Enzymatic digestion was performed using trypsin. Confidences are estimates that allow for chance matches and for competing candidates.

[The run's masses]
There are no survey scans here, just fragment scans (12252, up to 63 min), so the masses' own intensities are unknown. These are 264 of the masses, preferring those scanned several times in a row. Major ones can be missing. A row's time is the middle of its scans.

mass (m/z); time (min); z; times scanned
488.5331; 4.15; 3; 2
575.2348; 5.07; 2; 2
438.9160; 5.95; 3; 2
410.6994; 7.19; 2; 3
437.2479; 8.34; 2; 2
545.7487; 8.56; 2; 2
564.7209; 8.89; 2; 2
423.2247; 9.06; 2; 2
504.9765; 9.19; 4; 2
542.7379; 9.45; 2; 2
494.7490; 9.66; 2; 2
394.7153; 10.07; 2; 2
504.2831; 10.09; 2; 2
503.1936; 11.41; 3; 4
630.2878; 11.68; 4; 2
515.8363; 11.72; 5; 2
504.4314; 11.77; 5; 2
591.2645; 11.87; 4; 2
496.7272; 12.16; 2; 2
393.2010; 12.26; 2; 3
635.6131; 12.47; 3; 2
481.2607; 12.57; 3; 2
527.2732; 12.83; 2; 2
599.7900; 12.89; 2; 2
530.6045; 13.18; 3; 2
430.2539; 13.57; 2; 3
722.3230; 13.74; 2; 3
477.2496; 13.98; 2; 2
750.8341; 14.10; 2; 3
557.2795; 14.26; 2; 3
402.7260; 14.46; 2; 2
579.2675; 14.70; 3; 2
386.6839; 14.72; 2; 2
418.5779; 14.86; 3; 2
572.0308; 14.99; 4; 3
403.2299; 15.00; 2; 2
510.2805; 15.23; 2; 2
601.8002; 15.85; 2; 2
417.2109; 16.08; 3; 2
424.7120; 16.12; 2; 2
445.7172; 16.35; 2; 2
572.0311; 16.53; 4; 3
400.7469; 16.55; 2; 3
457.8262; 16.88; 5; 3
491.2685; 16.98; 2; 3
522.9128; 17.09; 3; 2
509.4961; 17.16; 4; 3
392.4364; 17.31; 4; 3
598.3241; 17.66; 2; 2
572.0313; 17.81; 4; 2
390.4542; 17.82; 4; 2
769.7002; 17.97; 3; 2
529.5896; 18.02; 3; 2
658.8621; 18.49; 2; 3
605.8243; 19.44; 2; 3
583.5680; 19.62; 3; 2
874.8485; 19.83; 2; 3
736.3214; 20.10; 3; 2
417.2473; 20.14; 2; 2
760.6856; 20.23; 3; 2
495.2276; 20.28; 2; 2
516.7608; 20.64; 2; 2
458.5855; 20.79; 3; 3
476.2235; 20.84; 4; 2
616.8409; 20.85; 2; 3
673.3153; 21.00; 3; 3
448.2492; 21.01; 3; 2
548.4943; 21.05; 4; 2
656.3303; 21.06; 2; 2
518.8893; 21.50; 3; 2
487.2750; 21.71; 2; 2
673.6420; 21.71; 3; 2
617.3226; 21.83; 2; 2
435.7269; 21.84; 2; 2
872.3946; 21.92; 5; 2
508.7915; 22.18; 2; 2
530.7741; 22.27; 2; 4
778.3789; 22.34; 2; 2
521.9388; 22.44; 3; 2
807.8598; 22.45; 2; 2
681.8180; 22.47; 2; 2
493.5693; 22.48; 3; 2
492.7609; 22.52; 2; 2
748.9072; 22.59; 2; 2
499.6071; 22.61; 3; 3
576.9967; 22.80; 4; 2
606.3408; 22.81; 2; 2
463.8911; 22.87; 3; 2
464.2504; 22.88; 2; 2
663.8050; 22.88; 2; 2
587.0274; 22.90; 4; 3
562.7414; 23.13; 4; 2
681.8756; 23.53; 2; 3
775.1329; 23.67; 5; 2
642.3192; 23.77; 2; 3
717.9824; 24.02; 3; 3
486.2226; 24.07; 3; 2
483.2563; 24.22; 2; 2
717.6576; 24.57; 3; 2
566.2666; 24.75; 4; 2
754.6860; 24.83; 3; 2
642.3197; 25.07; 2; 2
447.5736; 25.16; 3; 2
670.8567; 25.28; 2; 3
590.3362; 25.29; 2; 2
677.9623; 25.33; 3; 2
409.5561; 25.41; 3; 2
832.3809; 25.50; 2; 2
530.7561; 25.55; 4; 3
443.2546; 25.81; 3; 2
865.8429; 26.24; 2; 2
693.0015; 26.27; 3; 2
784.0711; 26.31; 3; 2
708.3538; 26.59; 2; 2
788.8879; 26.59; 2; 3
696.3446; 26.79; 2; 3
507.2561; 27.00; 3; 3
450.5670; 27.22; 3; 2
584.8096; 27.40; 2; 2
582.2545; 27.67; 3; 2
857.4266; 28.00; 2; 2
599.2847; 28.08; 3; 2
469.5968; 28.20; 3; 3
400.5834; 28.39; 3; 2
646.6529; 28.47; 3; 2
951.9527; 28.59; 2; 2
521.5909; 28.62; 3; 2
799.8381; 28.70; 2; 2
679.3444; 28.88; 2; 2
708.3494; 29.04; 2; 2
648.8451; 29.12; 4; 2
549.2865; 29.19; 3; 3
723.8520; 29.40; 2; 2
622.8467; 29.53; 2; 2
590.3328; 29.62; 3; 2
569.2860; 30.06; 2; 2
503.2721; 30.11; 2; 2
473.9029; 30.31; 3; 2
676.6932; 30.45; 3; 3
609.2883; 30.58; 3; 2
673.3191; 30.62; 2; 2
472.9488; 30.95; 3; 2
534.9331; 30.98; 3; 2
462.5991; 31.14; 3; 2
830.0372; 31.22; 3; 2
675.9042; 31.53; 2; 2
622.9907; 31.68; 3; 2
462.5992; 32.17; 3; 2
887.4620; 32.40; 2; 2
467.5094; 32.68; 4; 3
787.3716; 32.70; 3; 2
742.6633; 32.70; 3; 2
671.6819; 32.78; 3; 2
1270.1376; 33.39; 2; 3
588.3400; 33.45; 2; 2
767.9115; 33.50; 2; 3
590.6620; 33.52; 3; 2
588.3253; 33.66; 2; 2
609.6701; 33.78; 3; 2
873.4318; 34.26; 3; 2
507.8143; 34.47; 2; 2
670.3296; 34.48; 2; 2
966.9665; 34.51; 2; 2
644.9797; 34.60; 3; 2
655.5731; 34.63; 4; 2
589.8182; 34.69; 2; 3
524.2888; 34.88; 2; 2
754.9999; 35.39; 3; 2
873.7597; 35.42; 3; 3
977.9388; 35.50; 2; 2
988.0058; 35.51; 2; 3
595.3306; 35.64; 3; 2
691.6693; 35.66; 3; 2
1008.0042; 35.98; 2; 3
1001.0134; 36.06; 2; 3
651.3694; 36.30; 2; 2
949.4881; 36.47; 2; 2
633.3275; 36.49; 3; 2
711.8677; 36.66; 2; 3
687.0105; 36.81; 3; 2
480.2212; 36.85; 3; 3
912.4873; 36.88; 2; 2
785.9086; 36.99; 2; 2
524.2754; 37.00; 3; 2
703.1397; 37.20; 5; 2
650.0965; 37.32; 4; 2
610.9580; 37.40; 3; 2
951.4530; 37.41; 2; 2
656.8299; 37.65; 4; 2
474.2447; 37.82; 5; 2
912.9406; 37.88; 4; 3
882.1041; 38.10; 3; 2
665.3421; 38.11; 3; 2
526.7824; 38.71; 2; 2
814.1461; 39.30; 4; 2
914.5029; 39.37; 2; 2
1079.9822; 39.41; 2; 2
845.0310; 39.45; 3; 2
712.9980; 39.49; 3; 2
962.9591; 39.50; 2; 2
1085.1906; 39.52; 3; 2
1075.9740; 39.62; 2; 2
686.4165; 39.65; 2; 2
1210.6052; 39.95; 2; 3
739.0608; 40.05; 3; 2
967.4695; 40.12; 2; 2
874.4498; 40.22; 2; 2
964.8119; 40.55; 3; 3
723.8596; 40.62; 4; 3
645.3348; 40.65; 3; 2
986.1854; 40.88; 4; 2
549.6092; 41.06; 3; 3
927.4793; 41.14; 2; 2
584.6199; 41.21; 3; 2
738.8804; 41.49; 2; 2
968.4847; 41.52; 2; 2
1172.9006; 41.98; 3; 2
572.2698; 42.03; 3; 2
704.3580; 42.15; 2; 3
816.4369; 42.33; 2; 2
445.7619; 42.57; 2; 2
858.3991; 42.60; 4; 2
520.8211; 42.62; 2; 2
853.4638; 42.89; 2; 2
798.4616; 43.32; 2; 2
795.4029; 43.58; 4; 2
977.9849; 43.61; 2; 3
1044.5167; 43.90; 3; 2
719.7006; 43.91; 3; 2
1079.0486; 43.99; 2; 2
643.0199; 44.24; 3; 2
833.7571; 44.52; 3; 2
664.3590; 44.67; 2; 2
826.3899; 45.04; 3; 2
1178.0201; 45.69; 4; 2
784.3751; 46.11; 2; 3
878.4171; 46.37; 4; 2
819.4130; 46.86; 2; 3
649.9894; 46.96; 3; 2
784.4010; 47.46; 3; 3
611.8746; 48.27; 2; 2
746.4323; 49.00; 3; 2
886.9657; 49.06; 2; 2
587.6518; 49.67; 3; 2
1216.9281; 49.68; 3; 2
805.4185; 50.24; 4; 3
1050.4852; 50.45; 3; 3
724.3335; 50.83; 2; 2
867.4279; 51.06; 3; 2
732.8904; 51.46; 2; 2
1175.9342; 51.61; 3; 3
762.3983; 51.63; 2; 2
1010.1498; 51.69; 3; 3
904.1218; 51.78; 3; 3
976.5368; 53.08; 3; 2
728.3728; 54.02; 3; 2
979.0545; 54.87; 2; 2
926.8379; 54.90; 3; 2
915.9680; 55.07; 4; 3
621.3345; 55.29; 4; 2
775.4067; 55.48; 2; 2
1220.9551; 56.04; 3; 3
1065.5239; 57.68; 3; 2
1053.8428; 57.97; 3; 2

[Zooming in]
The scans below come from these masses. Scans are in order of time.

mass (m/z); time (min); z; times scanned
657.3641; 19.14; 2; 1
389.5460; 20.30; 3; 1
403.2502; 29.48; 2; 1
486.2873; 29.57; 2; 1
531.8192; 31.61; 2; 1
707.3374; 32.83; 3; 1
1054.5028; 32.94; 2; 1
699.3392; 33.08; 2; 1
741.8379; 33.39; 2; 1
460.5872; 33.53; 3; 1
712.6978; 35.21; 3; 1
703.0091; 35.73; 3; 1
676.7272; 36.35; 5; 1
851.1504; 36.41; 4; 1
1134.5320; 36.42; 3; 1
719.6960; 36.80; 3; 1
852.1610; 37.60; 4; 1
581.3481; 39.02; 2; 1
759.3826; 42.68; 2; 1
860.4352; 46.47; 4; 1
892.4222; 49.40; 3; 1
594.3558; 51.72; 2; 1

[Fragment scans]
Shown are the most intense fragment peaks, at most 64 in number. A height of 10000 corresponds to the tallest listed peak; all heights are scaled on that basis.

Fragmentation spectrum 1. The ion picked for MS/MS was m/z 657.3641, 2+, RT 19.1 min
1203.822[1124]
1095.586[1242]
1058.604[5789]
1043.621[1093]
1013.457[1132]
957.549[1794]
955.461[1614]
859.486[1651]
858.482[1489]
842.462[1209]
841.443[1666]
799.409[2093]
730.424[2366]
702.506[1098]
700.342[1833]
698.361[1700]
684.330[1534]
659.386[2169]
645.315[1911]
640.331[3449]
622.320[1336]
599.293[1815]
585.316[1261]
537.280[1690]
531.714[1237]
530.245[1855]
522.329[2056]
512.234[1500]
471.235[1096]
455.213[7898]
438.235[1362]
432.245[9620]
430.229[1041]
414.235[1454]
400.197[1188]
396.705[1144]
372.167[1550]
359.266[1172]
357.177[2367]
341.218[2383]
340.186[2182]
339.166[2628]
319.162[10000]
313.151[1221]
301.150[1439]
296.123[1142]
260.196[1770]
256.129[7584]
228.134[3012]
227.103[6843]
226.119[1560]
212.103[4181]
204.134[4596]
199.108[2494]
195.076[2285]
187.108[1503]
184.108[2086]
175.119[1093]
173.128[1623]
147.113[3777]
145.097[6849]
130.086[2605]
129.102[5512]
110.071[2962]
Explained peaks: 110.071 imm H | 129.102 y1-H2O | 130.086 y1-NH3 | 147.113 y1 | 228.134 a2 | 256.129 b2 | 260.196 y2 | 339.166 b3-H2O | 357.177 b3 | 359.266 y3 | 372.167 int. AHY | 396.705 b7++ | 400.197 int. HYV | 438.235 b4-H2O | 471.235 int. AHYV | 522.329 y4 | 585.316 y10-NH3++ | 659.386 y5 | 730.424 y6 | 858.482 y7 | 955.461 b8 | 957.549 y8 | 1058.604 y9
What it could be:
#1 (+26.02)-TQTVQAHYVLK	80%

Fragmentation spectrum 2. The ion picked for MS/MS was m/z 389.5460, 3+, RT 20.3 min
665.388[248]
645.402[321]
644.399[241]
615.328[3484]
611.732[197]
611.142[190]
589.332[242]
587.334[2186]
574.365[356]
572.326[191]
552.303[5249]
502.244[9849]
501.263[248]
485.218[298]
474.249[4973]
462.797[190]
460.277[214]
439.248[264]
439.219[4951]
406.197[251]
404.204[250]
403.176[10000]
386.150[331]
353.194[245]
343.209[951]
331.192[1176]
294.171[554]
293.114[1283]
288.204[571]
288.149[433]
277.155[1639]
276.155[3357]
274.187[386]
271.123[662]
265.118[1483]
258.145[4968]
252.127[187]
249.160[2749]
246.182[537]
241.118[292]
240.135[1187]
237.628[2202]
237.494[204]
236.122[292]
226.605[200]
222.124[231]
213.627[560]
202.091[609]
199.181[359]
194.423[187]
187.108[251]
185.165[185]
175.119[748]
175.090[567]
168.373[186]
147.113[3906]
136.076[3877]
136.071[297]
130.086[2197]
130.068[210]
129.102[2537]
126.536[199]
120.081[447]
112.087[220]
Explained peaks: 112.087 imm R-NH3 | 129.102 y1-H2O | 130.068 y2-NH3++ | 130.086 y1-NH3 | 136.076 imm Y | 147.113 y1 | 202.091 b3++ | 249.160 int. LY-CO | 258.145 y2-H2O | 265.118 int. YE-CO | 271.123 b2-NH3 | 276.155 y2 | 277.155 int. LY | 288.149 b2 | 293.114 int. YE | 386.150 b3-NH3 | 403.176 b3 | 406.197 int. LYE | 439.219 y3 | 474.249 a4 | 485.218 b4-NH3 | 502.244 b4 | 552.303 y4 | 587.334 a5 | 615.328 b5 | 665.388 y5
What it could be:
#1 MRDVILYEK	99%

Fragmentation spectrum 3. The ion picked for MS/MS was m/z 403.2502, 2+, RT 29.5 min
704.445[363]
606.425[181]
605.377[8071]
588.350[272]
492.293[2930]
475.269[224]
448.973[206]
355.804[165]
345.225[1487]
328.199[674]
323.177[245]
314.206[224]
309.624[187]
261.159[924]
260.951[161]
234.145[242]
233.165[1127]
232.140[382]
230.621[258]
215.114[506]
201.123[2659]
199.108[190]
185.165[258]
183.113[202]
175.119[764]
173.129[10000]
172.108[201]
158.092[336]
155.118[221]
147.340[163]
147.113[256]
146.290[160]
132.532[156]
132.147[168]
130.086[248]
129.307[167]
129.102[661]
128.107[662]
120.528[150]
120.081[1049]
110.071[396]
Explained peaks: 120.081 imm F | 158.092 y1-NH3 | 173.129 a2 | 175.119 y1 | 183.113 b2-H2O | 201.123 b2 | 215.114 y2-NH3 | 232.140 y2 | 233.165 int. LF-CO | 261.159 int. LF | 314.206 b3 | 328.199 y3-NH3 | 345.225 y3 | 475.269 y4-NH3 | 492.293 y4 | 588.350 y5-NH3 | 605.377 y5 | 704.445 y6
What it could be:
#1 TVLFLGR	99%

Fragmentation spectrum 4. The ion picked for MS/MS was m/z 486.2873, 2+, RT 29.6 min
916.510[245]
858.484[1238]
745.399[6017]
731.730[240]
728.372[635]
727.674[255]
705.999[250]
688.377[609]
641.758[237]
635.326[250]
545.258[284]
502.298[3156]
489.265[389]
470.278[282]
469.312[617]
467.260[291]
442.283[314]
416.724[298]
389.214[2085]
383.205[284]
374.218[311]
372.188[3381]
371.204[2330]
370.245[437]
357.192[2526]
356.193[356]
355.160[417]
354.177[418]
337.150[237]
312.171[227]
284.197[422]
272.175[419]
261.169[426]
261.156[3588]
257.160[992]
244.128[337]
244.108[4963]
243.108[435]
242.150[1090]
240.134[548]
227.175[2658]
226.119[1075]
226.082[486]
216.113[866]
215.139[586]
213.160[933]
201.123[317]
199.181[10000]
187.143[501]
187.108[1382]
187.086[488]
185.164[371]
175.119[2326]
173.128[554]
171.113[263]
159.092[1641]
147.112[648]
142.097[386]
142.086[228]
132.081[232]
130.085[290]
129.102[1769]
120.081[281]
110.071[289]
Explained peaks: 129.102 y1-H2O | 130.085 y1-NH3 | 147.112 y1 | 159.092 imm W | 171.113 int. LG | 199.181 a2 | 216.113 int. GW-CO | 227.175 b2 | 242.150 int. IQ | 243.108 int. QN | 244.108 int. GW | 244.128 y2-NH3 | 261.156 y2 | 284.197 b3 | 356.193 int. IQN | 357.192 int. LGW | 371.204 y3-H2O | 372.188 y3-NH3 | 389.214 y3 | 442.283 a4 | 470.278 b4 | 502.298 y4 | 688.377 y5 | 728.372 y6-NH3 | 745.399 y6 | 858.484 y7
What it could be:
#1 LLGWIQNK	99%

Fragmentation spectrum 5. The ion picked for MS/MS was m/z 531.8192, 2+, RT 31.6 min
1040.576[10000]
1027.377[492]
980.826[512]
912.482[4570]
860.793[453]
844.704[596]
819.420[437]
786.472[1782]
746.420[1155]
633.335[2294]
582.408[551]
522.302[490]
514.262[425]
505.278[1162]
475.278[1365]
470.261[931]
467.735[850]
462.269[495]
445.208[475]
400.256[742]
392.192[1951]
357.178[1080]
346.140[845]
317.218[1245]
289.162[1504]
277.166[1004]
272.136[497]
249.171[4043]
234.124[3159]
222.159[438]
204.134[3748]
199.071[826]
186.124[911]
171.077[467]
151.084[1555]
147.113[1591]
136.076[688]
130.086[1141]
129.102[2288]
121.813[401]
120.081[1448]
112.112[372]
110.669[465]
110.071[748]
Explained peaks: 110.071 imm H | 112.112 a1 | 129.102 y1-H2O | 130.086 y1-NH3 | 147.113 y1 | 186.124 y2-H2O | 204.134 y2 | 249.171 a2 | 277.166 b2 | 317.218 y3 | 357.178 int. DLQ | 392.192 b3 | 462.269 y8++ | 470.261 int. DLQL | 505.278 b4 | 633.335 b5 | 746.420 b6 | 786.472 y7
What it could be:
#1 (+26.02)-LHDLQLLGK	85%

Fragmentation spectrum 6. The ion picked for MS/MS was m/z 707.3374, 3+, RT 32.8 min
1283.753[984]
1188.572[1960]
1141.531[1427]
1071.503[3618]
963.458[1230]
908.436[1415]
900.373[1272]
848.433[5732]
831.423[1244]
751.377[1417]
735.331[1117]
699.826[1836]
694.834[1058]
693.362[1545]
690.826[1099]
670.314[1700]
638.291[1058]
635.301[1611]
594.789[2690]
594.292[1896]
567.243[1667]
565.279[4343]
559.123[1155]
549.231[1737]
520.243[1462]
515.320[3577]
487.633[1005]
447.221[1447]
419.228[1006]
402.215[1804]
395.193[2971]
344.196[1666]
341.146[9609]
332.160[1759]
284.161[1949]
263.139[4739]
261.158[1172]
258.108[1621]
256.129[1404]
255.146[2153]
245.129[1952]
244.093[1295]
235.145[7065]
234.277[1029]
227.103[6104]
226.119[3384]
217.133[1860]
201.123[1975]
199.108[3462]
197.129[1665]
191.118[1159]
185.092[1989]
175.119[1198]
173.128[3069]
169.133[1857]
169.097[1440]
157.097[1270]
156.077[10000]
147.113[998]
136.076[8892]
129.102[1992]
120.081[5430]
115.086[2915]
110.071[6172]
Explained peaks: 110.071 imm H | 120.081 imm F | 136.076 imm Y | 156.077 y1 | 157.097 int. SP-CO | 169.097 int. PA | 173.128 int. VT-CO | 185.092 int. SP | 199.108 int. PE-CO | 201.123 int. VT | 226.119 int. PQ | 227.103 int. PE | 235.145 a2 | 244.093 int. QD | 245.129 b2-H2O | 255.146 y2 | 256.129 int. SPA | 263.139 b2 | 284.161 int. PSV | 341.146 int. PQD | 395.193 int. PAPE | 402.215 y3 | 520.243 b5-H2O | 565.279 y4 | 567.243 int. PEPQD | 594.292 int. PSVYF | 594.789 y10++ | 635.301 b6 | 693.362 int. PSVYFV | 751.377 y6 | 848.433 y7 | 963.458 y8 | 1188.572 y10
What it could be:
#1 YVTSSPAPEPQDPSVYFVH	99%

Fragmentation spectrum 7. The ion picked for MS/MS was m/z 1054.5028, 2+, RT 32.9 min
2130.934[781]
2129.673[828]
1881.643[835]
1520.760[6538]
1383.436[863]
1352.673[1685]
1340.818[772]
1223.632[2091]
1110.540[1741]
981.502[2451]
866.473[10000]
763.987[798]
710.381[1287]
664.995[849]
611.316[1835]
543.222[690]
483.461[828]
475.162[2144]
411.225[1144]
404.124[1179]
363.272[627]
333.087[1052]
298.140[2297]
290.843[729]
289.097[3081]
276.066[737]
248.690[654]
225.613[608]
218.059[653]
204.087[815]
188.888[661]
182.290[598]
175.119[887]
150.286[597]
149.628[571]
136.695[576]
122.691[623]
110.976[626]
Explained peaks: 175.119 y1 | 218.059 int. C(+57.02)G | 276.066 int. DC(+57.02) | 289.097 int. C(+57.02)GA | 298.140 int. PAE | 333.087 int. DC(+57.02)G | 404.124 int. ADC(+57.02)G | 411.225 int. PAEL | 611.316 y5 | 710.381 y6 | 866.473 y8 | 981.502 y9 | 1110.540 y10 | 1223.632 y11 | 1352.673 y12 | 1520.760 y14
What it could be:
#1 IADC(+57.02)GAPAELEN(+0.98)GVVTFSTR	90%

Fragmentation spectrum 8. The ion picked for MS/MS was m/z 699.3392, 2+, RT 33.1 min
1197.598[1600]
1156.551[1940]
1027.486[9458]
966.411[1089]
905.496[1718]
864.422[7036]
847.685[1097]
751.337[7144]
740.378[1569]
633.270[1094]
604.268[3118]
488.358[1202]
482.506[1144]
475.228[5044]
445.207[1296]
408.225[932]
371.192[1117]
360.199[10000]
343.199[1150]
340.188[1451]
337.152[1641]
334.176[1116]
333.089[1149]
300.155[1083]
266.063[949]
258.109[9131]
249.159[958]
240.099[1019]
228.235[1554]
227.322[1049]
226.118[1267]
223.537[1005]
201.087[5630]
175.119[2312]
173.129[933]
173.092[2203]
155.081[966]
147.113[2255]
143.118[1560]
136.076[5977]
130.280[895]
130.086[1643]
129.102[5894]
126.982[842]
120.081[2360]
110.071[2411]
Explained peaks: none made
What it could be: unknown

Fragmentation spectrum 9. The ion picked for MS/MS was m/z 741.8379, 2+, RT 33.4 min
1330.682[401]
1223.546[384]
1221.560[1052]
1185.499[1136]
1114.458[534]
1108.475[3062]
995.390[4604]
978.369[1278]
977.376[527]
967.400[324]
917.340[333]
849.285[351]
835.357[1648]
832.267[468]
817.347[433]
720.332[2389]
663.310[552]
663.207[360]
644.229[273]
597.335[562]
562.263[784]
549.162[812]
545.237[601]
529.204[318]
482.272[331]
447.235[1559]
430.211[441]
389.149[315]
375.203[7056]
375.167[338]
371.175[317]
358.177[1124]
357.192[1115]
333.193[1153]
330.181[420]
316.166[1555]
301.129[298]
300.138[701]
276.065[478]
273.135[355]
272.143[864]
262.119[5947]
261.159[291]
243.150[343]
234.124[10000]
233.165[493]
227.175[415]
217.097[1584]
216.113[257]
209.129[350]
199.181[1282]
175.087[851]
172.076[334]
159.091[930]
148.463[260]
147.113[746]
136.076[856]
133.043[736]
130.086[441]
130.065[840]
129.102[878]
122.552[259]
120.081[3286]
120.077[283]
Explained peaks: 120.081 imm F | 129.102 y1-H2O | 130.086 y1-NH3 | 133.043 imm C(cam) | 147.113 y1 | 159.091 imm W | 199.181 int. LI-CO | 227.175 int. LI | 233.165 int. FL-CO | 234.124 a2 | 261.159 int. FL | 262.119 b2 | 273.135 int. NW-CO | 276.065 int. C(+57.02)D | 301.129 int. NW | 316.166 y2-NH3 | 333.193 y2 | 357.192 b3-H2O | 358.177 b3-NH3 | 375.203 b3 | 389.149 int. IC(+57.02)D | 430.211 y3-NH3 | 447.235 y3 | 545.237 y4-NH3 | 562.263 y4 | 663.310 y5 | 720.332 y6 | 817.347 y7-H2O | 835.357 y7 | 977.376 y8-H2O | 978.369 y8-NH3 | 995.390 y8 | 1108.475 y9 | 1221.560 y10
What it could be:
#1 NFLIC(+57.02)DGTDNWK	99%

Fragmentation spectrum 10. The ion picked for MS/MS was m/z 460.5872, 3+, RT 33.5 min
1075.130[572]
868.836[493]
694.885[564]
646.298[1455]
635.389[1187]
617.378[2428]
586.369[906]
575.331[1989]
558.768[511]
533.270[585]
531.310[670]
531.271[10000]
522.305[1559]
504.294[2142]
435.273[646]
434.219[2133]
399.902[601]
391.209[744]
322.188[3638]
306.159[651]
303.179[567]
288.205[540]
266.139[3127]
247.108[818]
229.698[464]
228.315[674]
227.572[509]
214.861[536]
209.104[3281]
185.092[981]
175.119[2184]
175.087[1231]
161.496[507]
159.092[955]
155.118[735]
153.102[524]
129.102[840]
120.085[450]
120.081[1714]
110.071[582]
Explained peaks: 110.071 imm H | 175.119 y1 | 209.104 b2 | 266.139 y4++ | 303.179 y2 | 322.188 b3 | 434.219 y3 | 435.273 b4 | 504.294 b5-H2O | 522.305 b5 | 531.271 y4 | 617.378 b6-H2O | 635.389 b6 | 646.298 y5
What it could be:
#1 AHLLSLVDPMQR	99%

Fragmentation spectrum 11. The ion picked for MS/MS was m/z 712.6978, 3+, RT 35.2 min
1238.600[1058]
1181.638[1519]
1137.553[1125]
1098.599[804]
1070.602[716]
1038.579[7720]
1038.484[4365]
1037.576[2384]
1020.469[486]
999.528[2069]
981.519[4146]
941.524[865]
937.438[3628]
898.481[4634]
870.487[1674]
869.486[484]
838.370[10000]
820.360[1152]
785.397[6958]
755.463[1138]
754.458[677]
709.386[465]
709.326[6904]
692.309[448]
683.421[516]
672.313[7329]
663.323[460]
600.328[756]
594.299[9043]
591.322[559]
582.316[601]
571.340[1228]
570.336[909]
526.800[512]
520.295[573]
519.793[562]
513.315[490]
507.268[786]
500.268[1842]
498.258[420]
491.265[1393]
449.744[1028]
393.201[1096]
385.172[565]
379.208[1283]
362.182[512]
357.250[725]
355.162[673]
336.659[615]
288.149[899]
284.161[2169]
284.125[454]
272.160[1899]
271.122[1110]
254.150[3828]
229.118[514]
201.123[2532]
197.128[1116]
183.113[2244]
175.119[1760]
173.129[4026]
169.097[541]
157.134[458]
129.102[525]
Explained peaks: 169.097 int. PA | 173.129 int. TV-CO | 175.119 y1 | 183.113 int. TV-H2O | 201.123 int. TV | 229.118 int. DI | 271.122 b2-NH3 | 288.149 b2 | 336.659 b6++ | 362.182 y3-NH3 | 379.208 y3 | 385.172 int. PATD | 393.201 b7++ | 449.744 b8++ | 491.265 b9-H2O++ | 498.258 int. PATDI | 500.268 b9++ | 507.268 y4 | 591.322 b11-H2O++ | 594.299 y5 | 600.328 b11++ | 672.313 b6 | 709.326 y6 | 785.397 b7 | 820.360 y7-H2O | 838.370 y7 | 870.487 a8 | 898.481 b8 | 937.438 y8 | 981.519 b9-H2O | 999.528 b9 | 1020.469 y9-H2O | 1038.484 y9 | 1070.602 a10 | 1098.599 b10 | 1137.553 y10 | 1181.638 b11-H2O | 1238.600 y11
What it could be:
#1 MRPATDILTVTVEN(+0.98)SQGFR	99%

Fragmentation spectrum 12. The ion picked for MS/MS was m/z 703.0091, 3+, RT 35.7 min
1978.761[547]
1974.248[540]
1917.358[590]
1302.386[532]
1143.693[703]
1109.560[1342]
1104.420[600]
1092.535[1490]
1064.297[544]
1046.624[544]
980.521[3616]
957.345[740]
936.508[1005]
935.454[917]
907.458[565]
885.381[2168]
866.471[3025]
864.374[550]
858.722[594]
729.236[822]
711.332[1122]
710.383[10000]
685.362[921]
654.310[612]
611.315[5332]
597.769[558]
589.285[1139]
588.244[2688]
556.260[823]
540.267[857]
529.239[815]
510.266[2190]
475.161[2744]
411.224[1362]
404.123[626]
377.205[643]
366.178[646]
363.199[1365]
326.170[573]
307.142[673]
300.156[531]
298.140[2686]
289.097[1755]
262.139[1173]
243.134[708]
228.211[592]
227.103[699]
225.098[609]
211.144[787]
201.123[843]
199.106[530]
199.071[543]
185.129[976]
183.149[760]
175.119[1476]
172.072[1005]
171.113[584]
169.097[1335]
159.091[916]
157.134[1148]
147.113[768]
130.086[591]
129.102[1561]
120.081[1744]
Relative to scan 7, the neutral mass is about 0.99 Da lighter. The peaks in common include scan 7's y1, y5, y6 and y8. Shifted by that mass: scan 7's y9 to 980.521, y10 to 1109.560.
Explained peaks: 120.081 imm F | 157.134 a2 | 169.097 int. AP | 172.072 int. NG | 175.119 y1 | 185.129 b2 | 201.123 int. VT | 243.134 int. EL | 289.097 int. C(+57.02)GA | 298.140 int. PAE | 300.156 b3 | 363.199 y3 | 404.123 int. ADC(+57.02)G | 411.224 int. PAEL | 510.266 y4 | 540.267 int. PAELE | 588.244 b6 | 611.315 y5 | 654.310 int. PAELEN | 710.383 y6 | 866.471 y8 | 885.381 b9 | 980.521 y9 | 1092.535 y10-NH3 | 1109.560 y10
What it could be:
#1 IADC(+57.02)GAPAELENGVVTFSTR	99%

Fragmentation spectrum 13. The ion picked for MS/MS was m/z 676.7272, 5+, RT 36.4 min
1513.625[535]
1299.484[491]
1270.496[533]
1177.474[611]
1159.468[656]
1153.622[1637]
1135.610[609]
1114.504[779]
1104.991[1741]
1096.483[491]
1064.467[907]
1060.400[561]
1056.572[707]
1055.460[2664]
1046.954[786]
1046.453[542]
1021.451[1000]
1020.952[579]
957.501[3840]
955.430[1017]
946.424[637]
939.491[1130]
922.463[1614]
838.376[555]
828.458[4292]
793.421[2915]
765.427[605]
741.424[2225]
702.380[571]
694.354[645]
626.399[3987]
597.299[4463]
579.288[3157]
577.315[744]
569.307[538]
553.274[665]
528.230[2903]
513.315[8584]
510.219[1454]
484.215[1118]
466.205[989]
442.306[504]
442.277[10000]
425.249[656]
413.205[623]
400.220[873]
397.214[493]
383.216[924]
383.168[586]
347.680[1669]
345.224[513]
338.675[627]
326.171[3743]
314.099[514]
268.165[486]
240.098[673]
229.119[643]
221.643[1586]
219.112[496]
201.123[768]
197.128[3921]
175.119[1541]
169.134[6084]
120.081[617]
Explained peaks: 120.081 imm F | 169.134 int. PV-CO | 175.119 y1 | 197.128 int. PV | 201.123 int. VE-CO | 221.643 y4++ | 229.119 int. VE | 268.165 int. APV | 326.171 int. PVE | 338.675 b7-H2O++ | 345.224 y3 | 347.680 b7++ | 383.168 b4 | 397.214 b8++ | 413.205 int. PVES | 425.249 y4-NH3 | 442.277 y4 | 466.205 b5-H2O | 484.215 b5 | 513.315 y5 | 528.230 int. PVESD | 569.307 a6 | 577.315 y11++ | 579.288 b6-H2O | 597.299 b6 | 626.399 y6 | 694.354 b7 | 741.424 y7 | 765.427 a8 | 793.421 b8 | 828.458 y8 | 838.376 b16++ | 922.463 b9 | 939.491 y9-H2O | 946.424 b18-H2O++ | 955.430 b18++ | 957.501 y9 | 1020.952 b19++ | 1021.451 b19++ M+1 | 1055.460 b20-H2O++ | 1056.572 y10 | 1064.467 b20++ | 1104.991 b21-H2O++ | 1135.610 y11-H2O | 1153.622 y11
What it could be:
#1 SGTHTLPVEQGDMQGHFSMSVPVESDIAPVAR	99%

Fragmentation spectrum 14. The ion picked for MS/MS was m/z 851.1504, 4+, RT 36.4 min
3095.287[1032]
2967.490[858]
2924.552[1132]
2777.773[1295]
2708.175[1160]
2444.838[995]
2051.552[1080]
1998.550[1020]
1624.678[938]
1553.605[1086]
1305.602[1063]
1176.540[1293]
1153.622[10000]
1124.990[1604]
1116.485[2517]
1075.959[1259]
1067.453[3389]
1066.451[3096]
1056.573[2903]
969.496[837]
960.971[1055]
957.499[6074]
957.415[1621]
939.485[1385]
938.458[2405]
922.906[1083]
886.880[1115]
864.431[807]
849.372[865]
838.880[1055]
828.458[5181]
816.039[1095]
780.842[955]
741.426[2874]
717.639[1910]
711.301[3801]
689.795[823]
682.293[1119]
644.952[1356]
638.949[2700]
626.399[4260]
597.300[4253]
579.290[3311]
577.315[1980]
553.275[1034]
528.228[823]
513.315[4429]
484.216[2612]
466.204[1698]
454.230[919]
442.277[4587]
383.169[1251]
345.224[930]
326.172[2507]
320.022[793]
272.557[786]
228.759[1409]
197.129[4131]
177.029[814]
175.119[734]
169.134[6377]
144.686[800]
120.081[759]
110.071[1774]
Against scan 13, the neutral mass is about 21.97 Da heavier. The peaks in common include scan 13's y5, y6, y7, y8, y9, y10, y11 and y11++. Moved by the same mass, divided by the ion's charge: that scan's b16++ to 849.372.
Explained peaks: 110.071 imm H | 120.081 imm F | 169.134 int. PV-CO | 175.119 y1 | 197.129 int. PV | 326.172 int. PVE | 345.224 y3 | 383.169 b4 | 442.277 y4 | 454.230 int. PVEQ | 466.204 b5-H2O | 484.216 b5 | 513.315 y5 | 528.228 int. PVESD | 577.315 y11++ | 579.290 b6-H2O | 597.300 b6 | 626.399 y6 | 741.426 y7 | 780.842 b15++ | 828.458 y8 | 849.372 b16++ | 922.906 b17++ | 939.485 y9-H2O | 957.415 b18-H2O++ | 957.499 y9 | 1056.573 y10 | 1066.451 b20-H2O++ | 1116.485 b21-NH3++ | 1124.990 b21++ | 1153.622 y11 | 1176.540 y22++
What it could be:
#1 SGTHTLPVEQGDMQGHFSMSVPVESDIAPVAR plus a sodium ion in place of a proton (+21.982 Da), site not determined	90%

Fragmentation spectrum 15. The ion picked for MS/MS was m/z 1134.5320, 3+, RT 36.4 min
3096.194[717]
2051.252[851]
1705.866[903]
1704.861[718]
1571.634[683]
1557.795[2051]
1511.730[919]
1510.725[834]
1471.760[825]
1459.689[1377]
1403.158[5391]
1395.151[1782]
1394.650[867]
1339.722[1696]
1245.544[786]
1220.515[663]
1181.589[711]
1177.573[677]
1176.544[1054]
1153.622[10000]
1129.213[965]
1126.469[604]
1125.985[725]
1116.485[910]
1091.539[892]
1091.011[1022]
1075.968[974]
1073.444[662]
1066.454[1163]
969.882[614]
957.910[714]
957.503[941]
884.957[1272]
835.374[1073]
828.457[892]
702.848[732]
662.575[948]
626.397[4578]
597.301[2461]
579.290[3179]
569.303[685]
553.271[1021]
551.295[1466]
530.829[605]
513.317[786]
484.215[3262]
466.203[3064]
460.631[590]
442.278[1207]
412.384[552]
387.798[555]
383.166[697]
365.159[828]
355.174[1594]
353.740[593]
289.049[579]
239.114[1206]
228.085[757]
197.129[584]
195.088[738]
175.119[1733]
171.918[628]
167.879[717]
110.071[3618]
Explained peaks: 110.071 imm H | 175.119 y1 | 195.088 int. GH | 197.129 int. PV | 239.114 int. TH | 355.174 a4 | 365.159 b4-H2O | 383.166 b4 | 442.278 y4 | 466.203 b5-H2O | 484.215 b5 | 513.317 y5 | 569.303 a6 | 579.290 b6-H2O | 597.301 b6 | 626.397 y6 | 828.457 y8 | 957.503 y9 | 957.910 b18-NH3++ | 1066.454 b20-H2O++ | 1116.485 b21-NH3++ | 1153.622 y11 | 1176.544 y22++ | 1339.722 y13 | 1394.650 y26-NH3++ | 1395.151 y26-NH3++ M+1 | 1403.158 y26++ | 1459.689 y27++ | 1557.795 y15 | 1704.861 y16 | 1705.866 y16 M+1
What it could be:
#1 SGTHTLPVEQGDMQGHFSMSVPVESDIAPVAR and a sodium ion in place of a proton (+21.982 Da), position not fixed by the fragments	40%

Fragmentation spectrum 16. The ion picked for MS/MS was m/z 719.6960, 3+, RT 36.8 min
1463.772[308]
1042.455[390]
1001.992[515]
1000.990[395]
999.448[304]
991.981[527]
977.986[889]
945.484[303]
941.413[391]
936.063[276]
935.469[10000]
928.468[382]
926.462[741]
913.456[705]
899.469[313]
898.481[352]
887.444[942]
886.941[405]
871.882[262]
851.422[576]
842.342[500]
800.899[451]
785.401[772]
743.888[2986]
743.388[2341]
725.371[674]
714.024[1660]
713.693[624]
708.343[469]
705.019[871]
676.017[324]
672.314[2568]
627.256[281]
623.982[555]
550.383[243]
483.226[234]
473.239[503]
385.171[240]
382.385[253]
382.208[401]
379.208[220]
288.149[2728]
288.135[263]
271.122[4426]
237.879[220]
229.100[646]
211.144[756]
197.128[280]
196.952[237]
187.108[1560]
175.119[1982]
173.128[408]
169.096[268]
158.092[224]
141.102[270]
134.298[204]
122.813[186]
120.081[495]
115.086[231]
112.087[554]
Relative to scan 11, the neutral mass is about 20.99 Da heavier. Recurring here: scan 11's b2, b6, b7, b8, y1 and y3.
Explained peaks: 112.087 imm R-NH3 | 120.081 imm F | 141.102 int. PA-CO | 158.092 y1-NH3 | 169.096 int. PA | 175.119 y1 | 271.122 b2-NH3 | 288.149 b2 | 379.208 y3 | 385.171 int. PATD | 623.982 y17+++ | 672.314 b6 | 676.017 y18+++ | 708.343 y6 | 713.693 precursor-H2O+++ | 714.024 precursor-NH3+++ | 725.371 b13++ | 743.388 y13++ | 743.888 y13++ M+1 | 785.401 b7 | 800.899 y14++ | 842.342 y7-NH3 | 851.422 y15++ | 886.941 y16++ | 898.481 b8 | 926.462 y17-H2O++ | 935.469 y17++ | 941.413 y8-NH3 | 991.981 b18++ | 1042.455 y9-NH3
What it could be:
#1 MRPATDILTVTVENSQGFR, carrying a sodium ion in place of a proton (+21.982 Da) at an undetermined site	90%

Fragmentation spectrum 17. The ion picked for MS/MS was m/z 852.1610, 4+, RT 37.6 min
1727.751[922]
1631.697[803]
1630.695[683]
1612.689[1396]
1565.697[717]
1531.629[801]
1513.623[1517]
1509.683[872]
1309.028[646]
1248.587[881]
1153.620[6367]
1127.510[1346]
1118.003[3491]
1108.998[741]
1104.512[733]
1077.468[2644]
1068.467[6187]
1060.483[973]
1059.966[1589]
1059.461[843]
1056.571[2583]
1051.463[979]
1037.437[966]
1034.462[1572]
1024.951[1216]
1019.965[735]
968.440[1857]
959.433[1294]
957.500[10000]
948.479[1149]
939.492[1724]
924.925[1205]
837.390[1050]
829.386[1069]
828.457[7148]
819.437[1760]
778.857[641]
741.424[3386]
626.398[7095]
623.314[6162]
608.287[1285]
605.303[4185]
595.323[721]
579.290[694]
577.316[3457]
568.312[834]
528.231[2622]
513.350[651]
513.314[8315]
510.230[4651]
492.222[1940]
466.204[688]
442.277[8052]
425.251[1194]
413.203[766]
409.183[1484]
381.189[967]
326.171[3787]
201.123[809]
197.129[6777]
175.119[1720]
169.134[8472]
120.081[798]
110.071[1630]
Relative to scan 13, this peptide measures about 26.02 Da heavier. The peaks in common include that scan's y5, y6, y7, y8, y9, y10, y11 and y11++. Moved by the same mass: scan 13's b4 to 409.183, b5 to 510.230, b6 to 623.314, b8 to 819.437, b9 to 948.479.
Explained peaks: 110.071 imm H | 120.081 imm F | 169.134 int. PV-CO | 175.119 y1 | 197.129 int. PV | 326.171 int. PVE | 381.189 a4 | 409.183 b4 | 413.203 int. PVES | 425.251 y4-NH3 | 442.277 y4 | 492.222 b5-H2O | 510.230 b5 | 513.314 y5 | 528.231 int. PVESD | 568.312 y11-H2O++ | 577.316 y11++ | 595.323 a6 | 605.303 b6-H2O | 623.314 b6 | 626.398 y6 | 741.424 y7 | 819.437 b8 | 828.457 y8 | 924.925 b17++ | 939.492 y9-H2O | 948.479 b9 | 957.500 y9 | 959.433 b18-H2O++ | 968.440 b18++ | 1024.951 b19-H2O++ | 1056.571 y10 | 1068.467 b20-H2O++ | 1077.468 b20++ | 1118.003 b21-H2O++ | 1153.620 y11 | 1248.587 b12
What it could be:
#1 (+26.02)-SGTHTLPVEQGDMQGHFSMSVPVESDIAPVAR	85%

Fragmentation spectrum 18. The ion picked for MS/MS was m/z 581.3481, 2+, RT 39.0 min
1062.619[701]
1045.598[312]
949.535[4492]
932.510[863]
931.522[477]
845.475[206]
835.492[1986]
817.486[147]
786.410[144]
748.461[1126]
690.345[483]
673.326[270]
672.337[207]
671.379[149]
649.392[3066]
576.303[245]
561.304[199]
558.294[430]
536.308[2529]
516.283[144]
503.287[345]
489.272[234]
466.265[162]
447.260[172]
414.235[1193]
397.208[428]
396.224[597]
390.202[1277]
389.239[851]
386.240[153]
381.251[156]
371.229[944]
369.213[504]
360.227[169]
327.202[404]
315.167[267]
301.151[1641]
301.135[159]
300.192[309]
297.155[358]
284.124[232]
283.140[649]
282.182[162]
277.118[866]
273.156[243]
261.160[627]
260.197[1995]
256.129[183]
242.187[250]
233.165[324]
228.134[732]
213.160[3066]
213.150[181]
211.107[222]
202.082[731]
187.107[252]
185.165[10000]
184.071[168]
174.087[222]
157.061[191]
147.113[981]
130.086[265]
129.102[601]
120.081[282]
Explained peaks: 120.081 imm F | 129.102 y1-H2O | 130.086 y1-NH3 | 147.113 y1 | 174.087 int. NS-CO | 184.071 int. NS-H2O | 185.165 a2 | 187.107 int. SV | 202.082 int. NS | 213.160 b2 | 228.134 int. LN | 233.165 int. LF-CO | 242.187 y2-H2O | 260.197 y2 | 261.160 int. LF | 277.118 int. FE | 282.182 int. SVL-H2O | 283.140 int. NSV-H2O | 297.155 int. LNS-H2O | 300.192 int. SVL | 301.151 int. NSV | 315.167 int. LNS | 327.202 b3 | 360.227 int. VLF | 371.229 y3-H2O | 386.240 a4 | 389.239 y3 | 390.202 int. LFE | 396.224 b4-H2O | 397.208 b4-NH3 | 414.235 b4 | 447.260 int. SVLF | 466.265 y8-H2O++ | 489.272 int. VLFE | 503.287 int. LFEL | 536.308 y4 | 649.392 y5 | 748.461 y6 | 817.486 y7-H2O | 835.492 y7 | 931.522 y8-H2O | 932.510 y8-NH3 | 949.535 y8 | 1045.598 y9-NH3 | 1062.619 y9
What it could be:
#1 VLNSVLFELK	99%

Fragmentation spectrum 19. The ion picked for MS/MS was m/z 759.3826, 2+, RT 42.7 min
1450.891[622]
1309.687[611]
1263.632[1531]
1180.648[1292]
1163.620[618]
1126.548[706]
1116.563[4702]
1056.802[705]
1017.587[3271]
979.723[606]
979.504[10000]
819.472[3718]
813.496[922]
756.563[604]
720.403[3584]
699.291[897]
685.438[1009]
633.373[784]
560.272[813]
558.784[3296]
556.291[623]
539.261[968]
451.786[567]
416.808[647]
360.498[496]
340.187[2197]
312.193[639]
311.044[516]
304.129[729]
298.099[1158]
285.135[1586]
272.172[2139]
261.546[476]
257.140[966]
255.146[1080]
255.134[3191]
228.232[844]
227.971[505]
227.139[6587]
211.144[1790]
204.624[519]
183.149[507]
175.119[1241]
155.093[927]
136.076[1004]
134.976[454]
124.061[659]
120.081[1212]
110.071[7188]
Explained peaks: 110.071 imm H | 120.081 imm F | 175.119 y1 | 183.149 int. LP-CO | 211.144 int. LP | 227.139 a2 | 255.134 b2 | 255.146 y2-NH3 | 257.140 int. FH-CO | 272.172 y2 | 285.135 int. FH | 298.099 int. HC(+57.02) | 312.193 int. TLP | 539.261 b4 | 558.784 y9++ | 633.373 y5 | 699.291 b5 | 720.403 y6 | 819.472 y7 | 979.504 y8 | 1116.563 y9 | 1263.632 y10
What it could be:
#1 (+26.02)-DLFHC(+57.02)VSFTLPR	85%

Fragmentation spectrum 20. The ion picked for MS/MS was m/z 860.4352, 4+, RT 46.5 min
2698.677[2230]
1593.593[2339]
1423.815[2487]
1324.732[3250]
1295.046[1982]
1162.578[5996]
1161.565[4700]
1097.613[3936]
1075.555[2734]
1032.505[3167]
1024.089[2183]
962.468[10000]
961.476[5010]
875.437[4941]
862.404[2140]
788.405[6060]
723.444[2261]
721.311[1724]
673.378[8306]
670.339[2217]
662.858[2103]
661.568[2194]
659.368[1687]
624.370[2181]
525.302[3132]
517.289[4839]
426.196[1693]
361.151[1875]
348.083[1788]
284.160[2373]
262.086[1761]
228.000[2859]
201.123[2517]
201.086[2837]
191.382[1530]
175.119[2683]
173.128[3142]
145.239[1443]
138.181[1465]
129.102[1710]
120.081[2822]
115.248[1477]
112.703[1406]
Explained peaks: 120.081 imm F | 173.128 int. SL-CO | 175.119 y1 | 201.123 int. SL | 262.086 int. TC(+57.02) | 361.151 int. C(+57.02)TV | 517.289 y4 | 662.858 b13++ | 670.339 b7 | 673.378 y6 | 788.405 y7 | 875.437 y8 | 962.468 y9 | 1075.555 y10 | 1162.578 y11
What it could be:
#1 ESGPSLVKPSQTLSLTC(+57.02)TVSGFSLSSN(+0.98)GVGWVR	90%

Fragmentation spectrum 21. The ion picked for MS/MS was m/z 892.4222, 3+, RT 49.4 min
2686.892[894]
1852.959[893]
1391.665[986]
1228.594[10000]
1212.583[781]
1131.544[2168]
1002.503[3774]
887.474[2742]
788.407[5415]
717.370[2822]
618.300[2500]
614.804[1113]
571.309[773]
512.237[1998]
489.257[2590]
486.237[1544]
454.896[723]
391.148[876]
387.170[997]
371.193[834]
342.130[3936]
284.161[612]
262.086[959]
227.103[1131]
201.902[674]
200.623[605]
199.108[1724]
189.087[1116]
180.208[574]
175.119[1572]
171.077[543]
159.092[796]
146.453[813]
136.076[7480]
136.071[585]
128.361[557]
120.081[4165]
Explained peaks: 120.081 imm F | 136.076 imm Y | 159.092 imm W | 171.077 b2-H2O | 175.119 y1 | 189.087 b2 | 199.108 int. PE-CO | 227.103 int. PE | 262.086 int. TC(+57.02) | 284.161 b3-H2O | 342.130 int. PED | 371.193 b4-H2O | 391.148 int. C(+57.02)MV | 486.237 int. AVEW | 489.257 y3 | 512.237 int. PEDVA | 571.309 b6-H2O | 614.804 y10++ | 618.300 y4 | 717.370 y5 | 788.407 y6 | 887.474 y7 | 1002.503 y8 | 1131.544 y9 | 1228.594 y10 | 1391.665 y11
What it could be:
#1 STLSVTC(+57.02)MVTGFYPEDVAVEWQR	99%

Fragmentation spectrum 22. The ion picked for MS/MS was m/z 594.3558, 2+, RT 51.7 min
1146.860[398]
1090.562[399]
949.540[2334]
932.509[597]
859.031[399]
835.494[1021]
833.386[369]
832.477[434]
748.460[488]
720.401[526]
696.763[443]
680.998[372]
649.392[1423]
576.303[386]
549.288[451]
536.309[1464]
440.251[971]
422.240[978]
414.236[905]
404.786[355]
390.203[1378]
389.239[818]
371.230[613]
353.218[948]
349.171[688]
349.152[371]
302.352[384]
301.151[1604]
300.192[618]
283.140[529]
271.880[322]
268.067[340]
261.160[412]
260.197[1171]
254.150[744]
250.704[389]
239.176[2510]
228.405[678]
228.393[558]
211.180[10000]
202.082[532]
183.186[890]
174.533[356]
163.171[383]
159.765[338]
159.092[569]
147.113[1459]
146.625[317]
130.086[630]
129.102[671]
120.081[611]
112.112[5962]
Relative to scan 18, the neutral mass is about 26.02 Da heavier. The peaks in common include scan 18's y1, y2, y3, y4, y5, y6, y7 and y8. Moved by the same mass: that scan's b2 to 239.176, b3 to 353.218, b4 to 440.251.
Explained peaks: 120.081 imm F | 129.102 y1-H2O | 130.086 y1-NH3 | 147.113 y1 | 202.082 int. NS | 211.180 a2 | 239.176 b2 | 260.197 y2 | 261.160 int. LF | 283.140 int. NSV-H2O | 300.192 int. SVL | 301.151 int. NSV | 353.218 b3 | 371.230 y3-H2O | 389.239 y3 | 390.203 int. LFE | 414.236 int. LNSV | 422.240 b4-H2O | 440.251 b4 | 536.309 y4 | 649.392 y5 | 748.460 y6 | 835.494 y7 | 932.509 y8-NH3 | 949.540 y8
What it could be:
#1 (+26.02)-VLNSVLFELK	85%

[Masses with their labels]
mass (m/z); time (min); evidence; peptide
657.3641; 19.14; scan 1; (+26.02)-TQTVQAHYVLK (uncertain)
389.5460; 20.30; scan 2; MRDVILYEK
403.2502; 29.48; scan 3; TVLFLGR
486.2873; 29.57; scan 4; LLGWIQNK
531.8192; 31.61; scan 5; (+26.02)-LHDLQLLGK
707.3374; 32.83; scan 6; YVTSSPAPEPQDPSVYFVH
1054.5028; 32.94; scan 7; IADC(+57.02)GAPAELEN(+0.98)GVVTFSTR
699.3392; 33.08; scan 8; unassigned
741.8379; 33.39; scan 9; NFLIC(+57.02)DGTDNWK
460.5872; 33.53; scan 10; AHLLSLVDPMQR
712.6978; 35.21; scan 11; MRPATDILTVTVEN(+0.98)SQGFR
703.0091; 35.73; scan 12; IADC(+57.02)GAPAELENGVVTFSTR
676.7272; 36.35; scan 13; SGTHTLPVEQGDMQGHFSMSVPVESDIAPVAR
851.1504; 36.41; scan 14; SGTHTLPVEQGDMQGHFSMSVPVESDIAPVAR + a sodium ion in place of a proton (+21.982 Da) (site open)
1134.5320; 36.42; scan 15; SGTHTLPVEQGDMQGHFSMSVPVESDIAPVAR, carrying a sodium ion in place of a proton (+21.982 Da) at an undetermined site (only a guess)
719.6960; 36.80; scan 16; MRPATDILTVTVENSQGFR, carrying a sodium ion in place of a proton (+21.982 Da) at an undetermined site
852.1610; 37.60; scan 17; (+26.02)-SGTHTLPVEQGDMQGHFSMSVPVESDIAPVAR
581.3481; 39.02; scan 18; VLNSVLFELK
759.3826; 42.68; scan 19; (+26.02)-DLFHC(+57.02)VSFTLPR
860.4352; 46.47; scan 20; ESGPSLVKPSQTLSLTC(+57.02)TVSGFSLSSN(+0.98)GVGWVR
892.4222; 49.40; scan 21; STLSVTC(+57.02)MVTGFYPEDVAVEWQR
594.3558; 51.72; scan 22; (+26.02)-VLNSVLFELK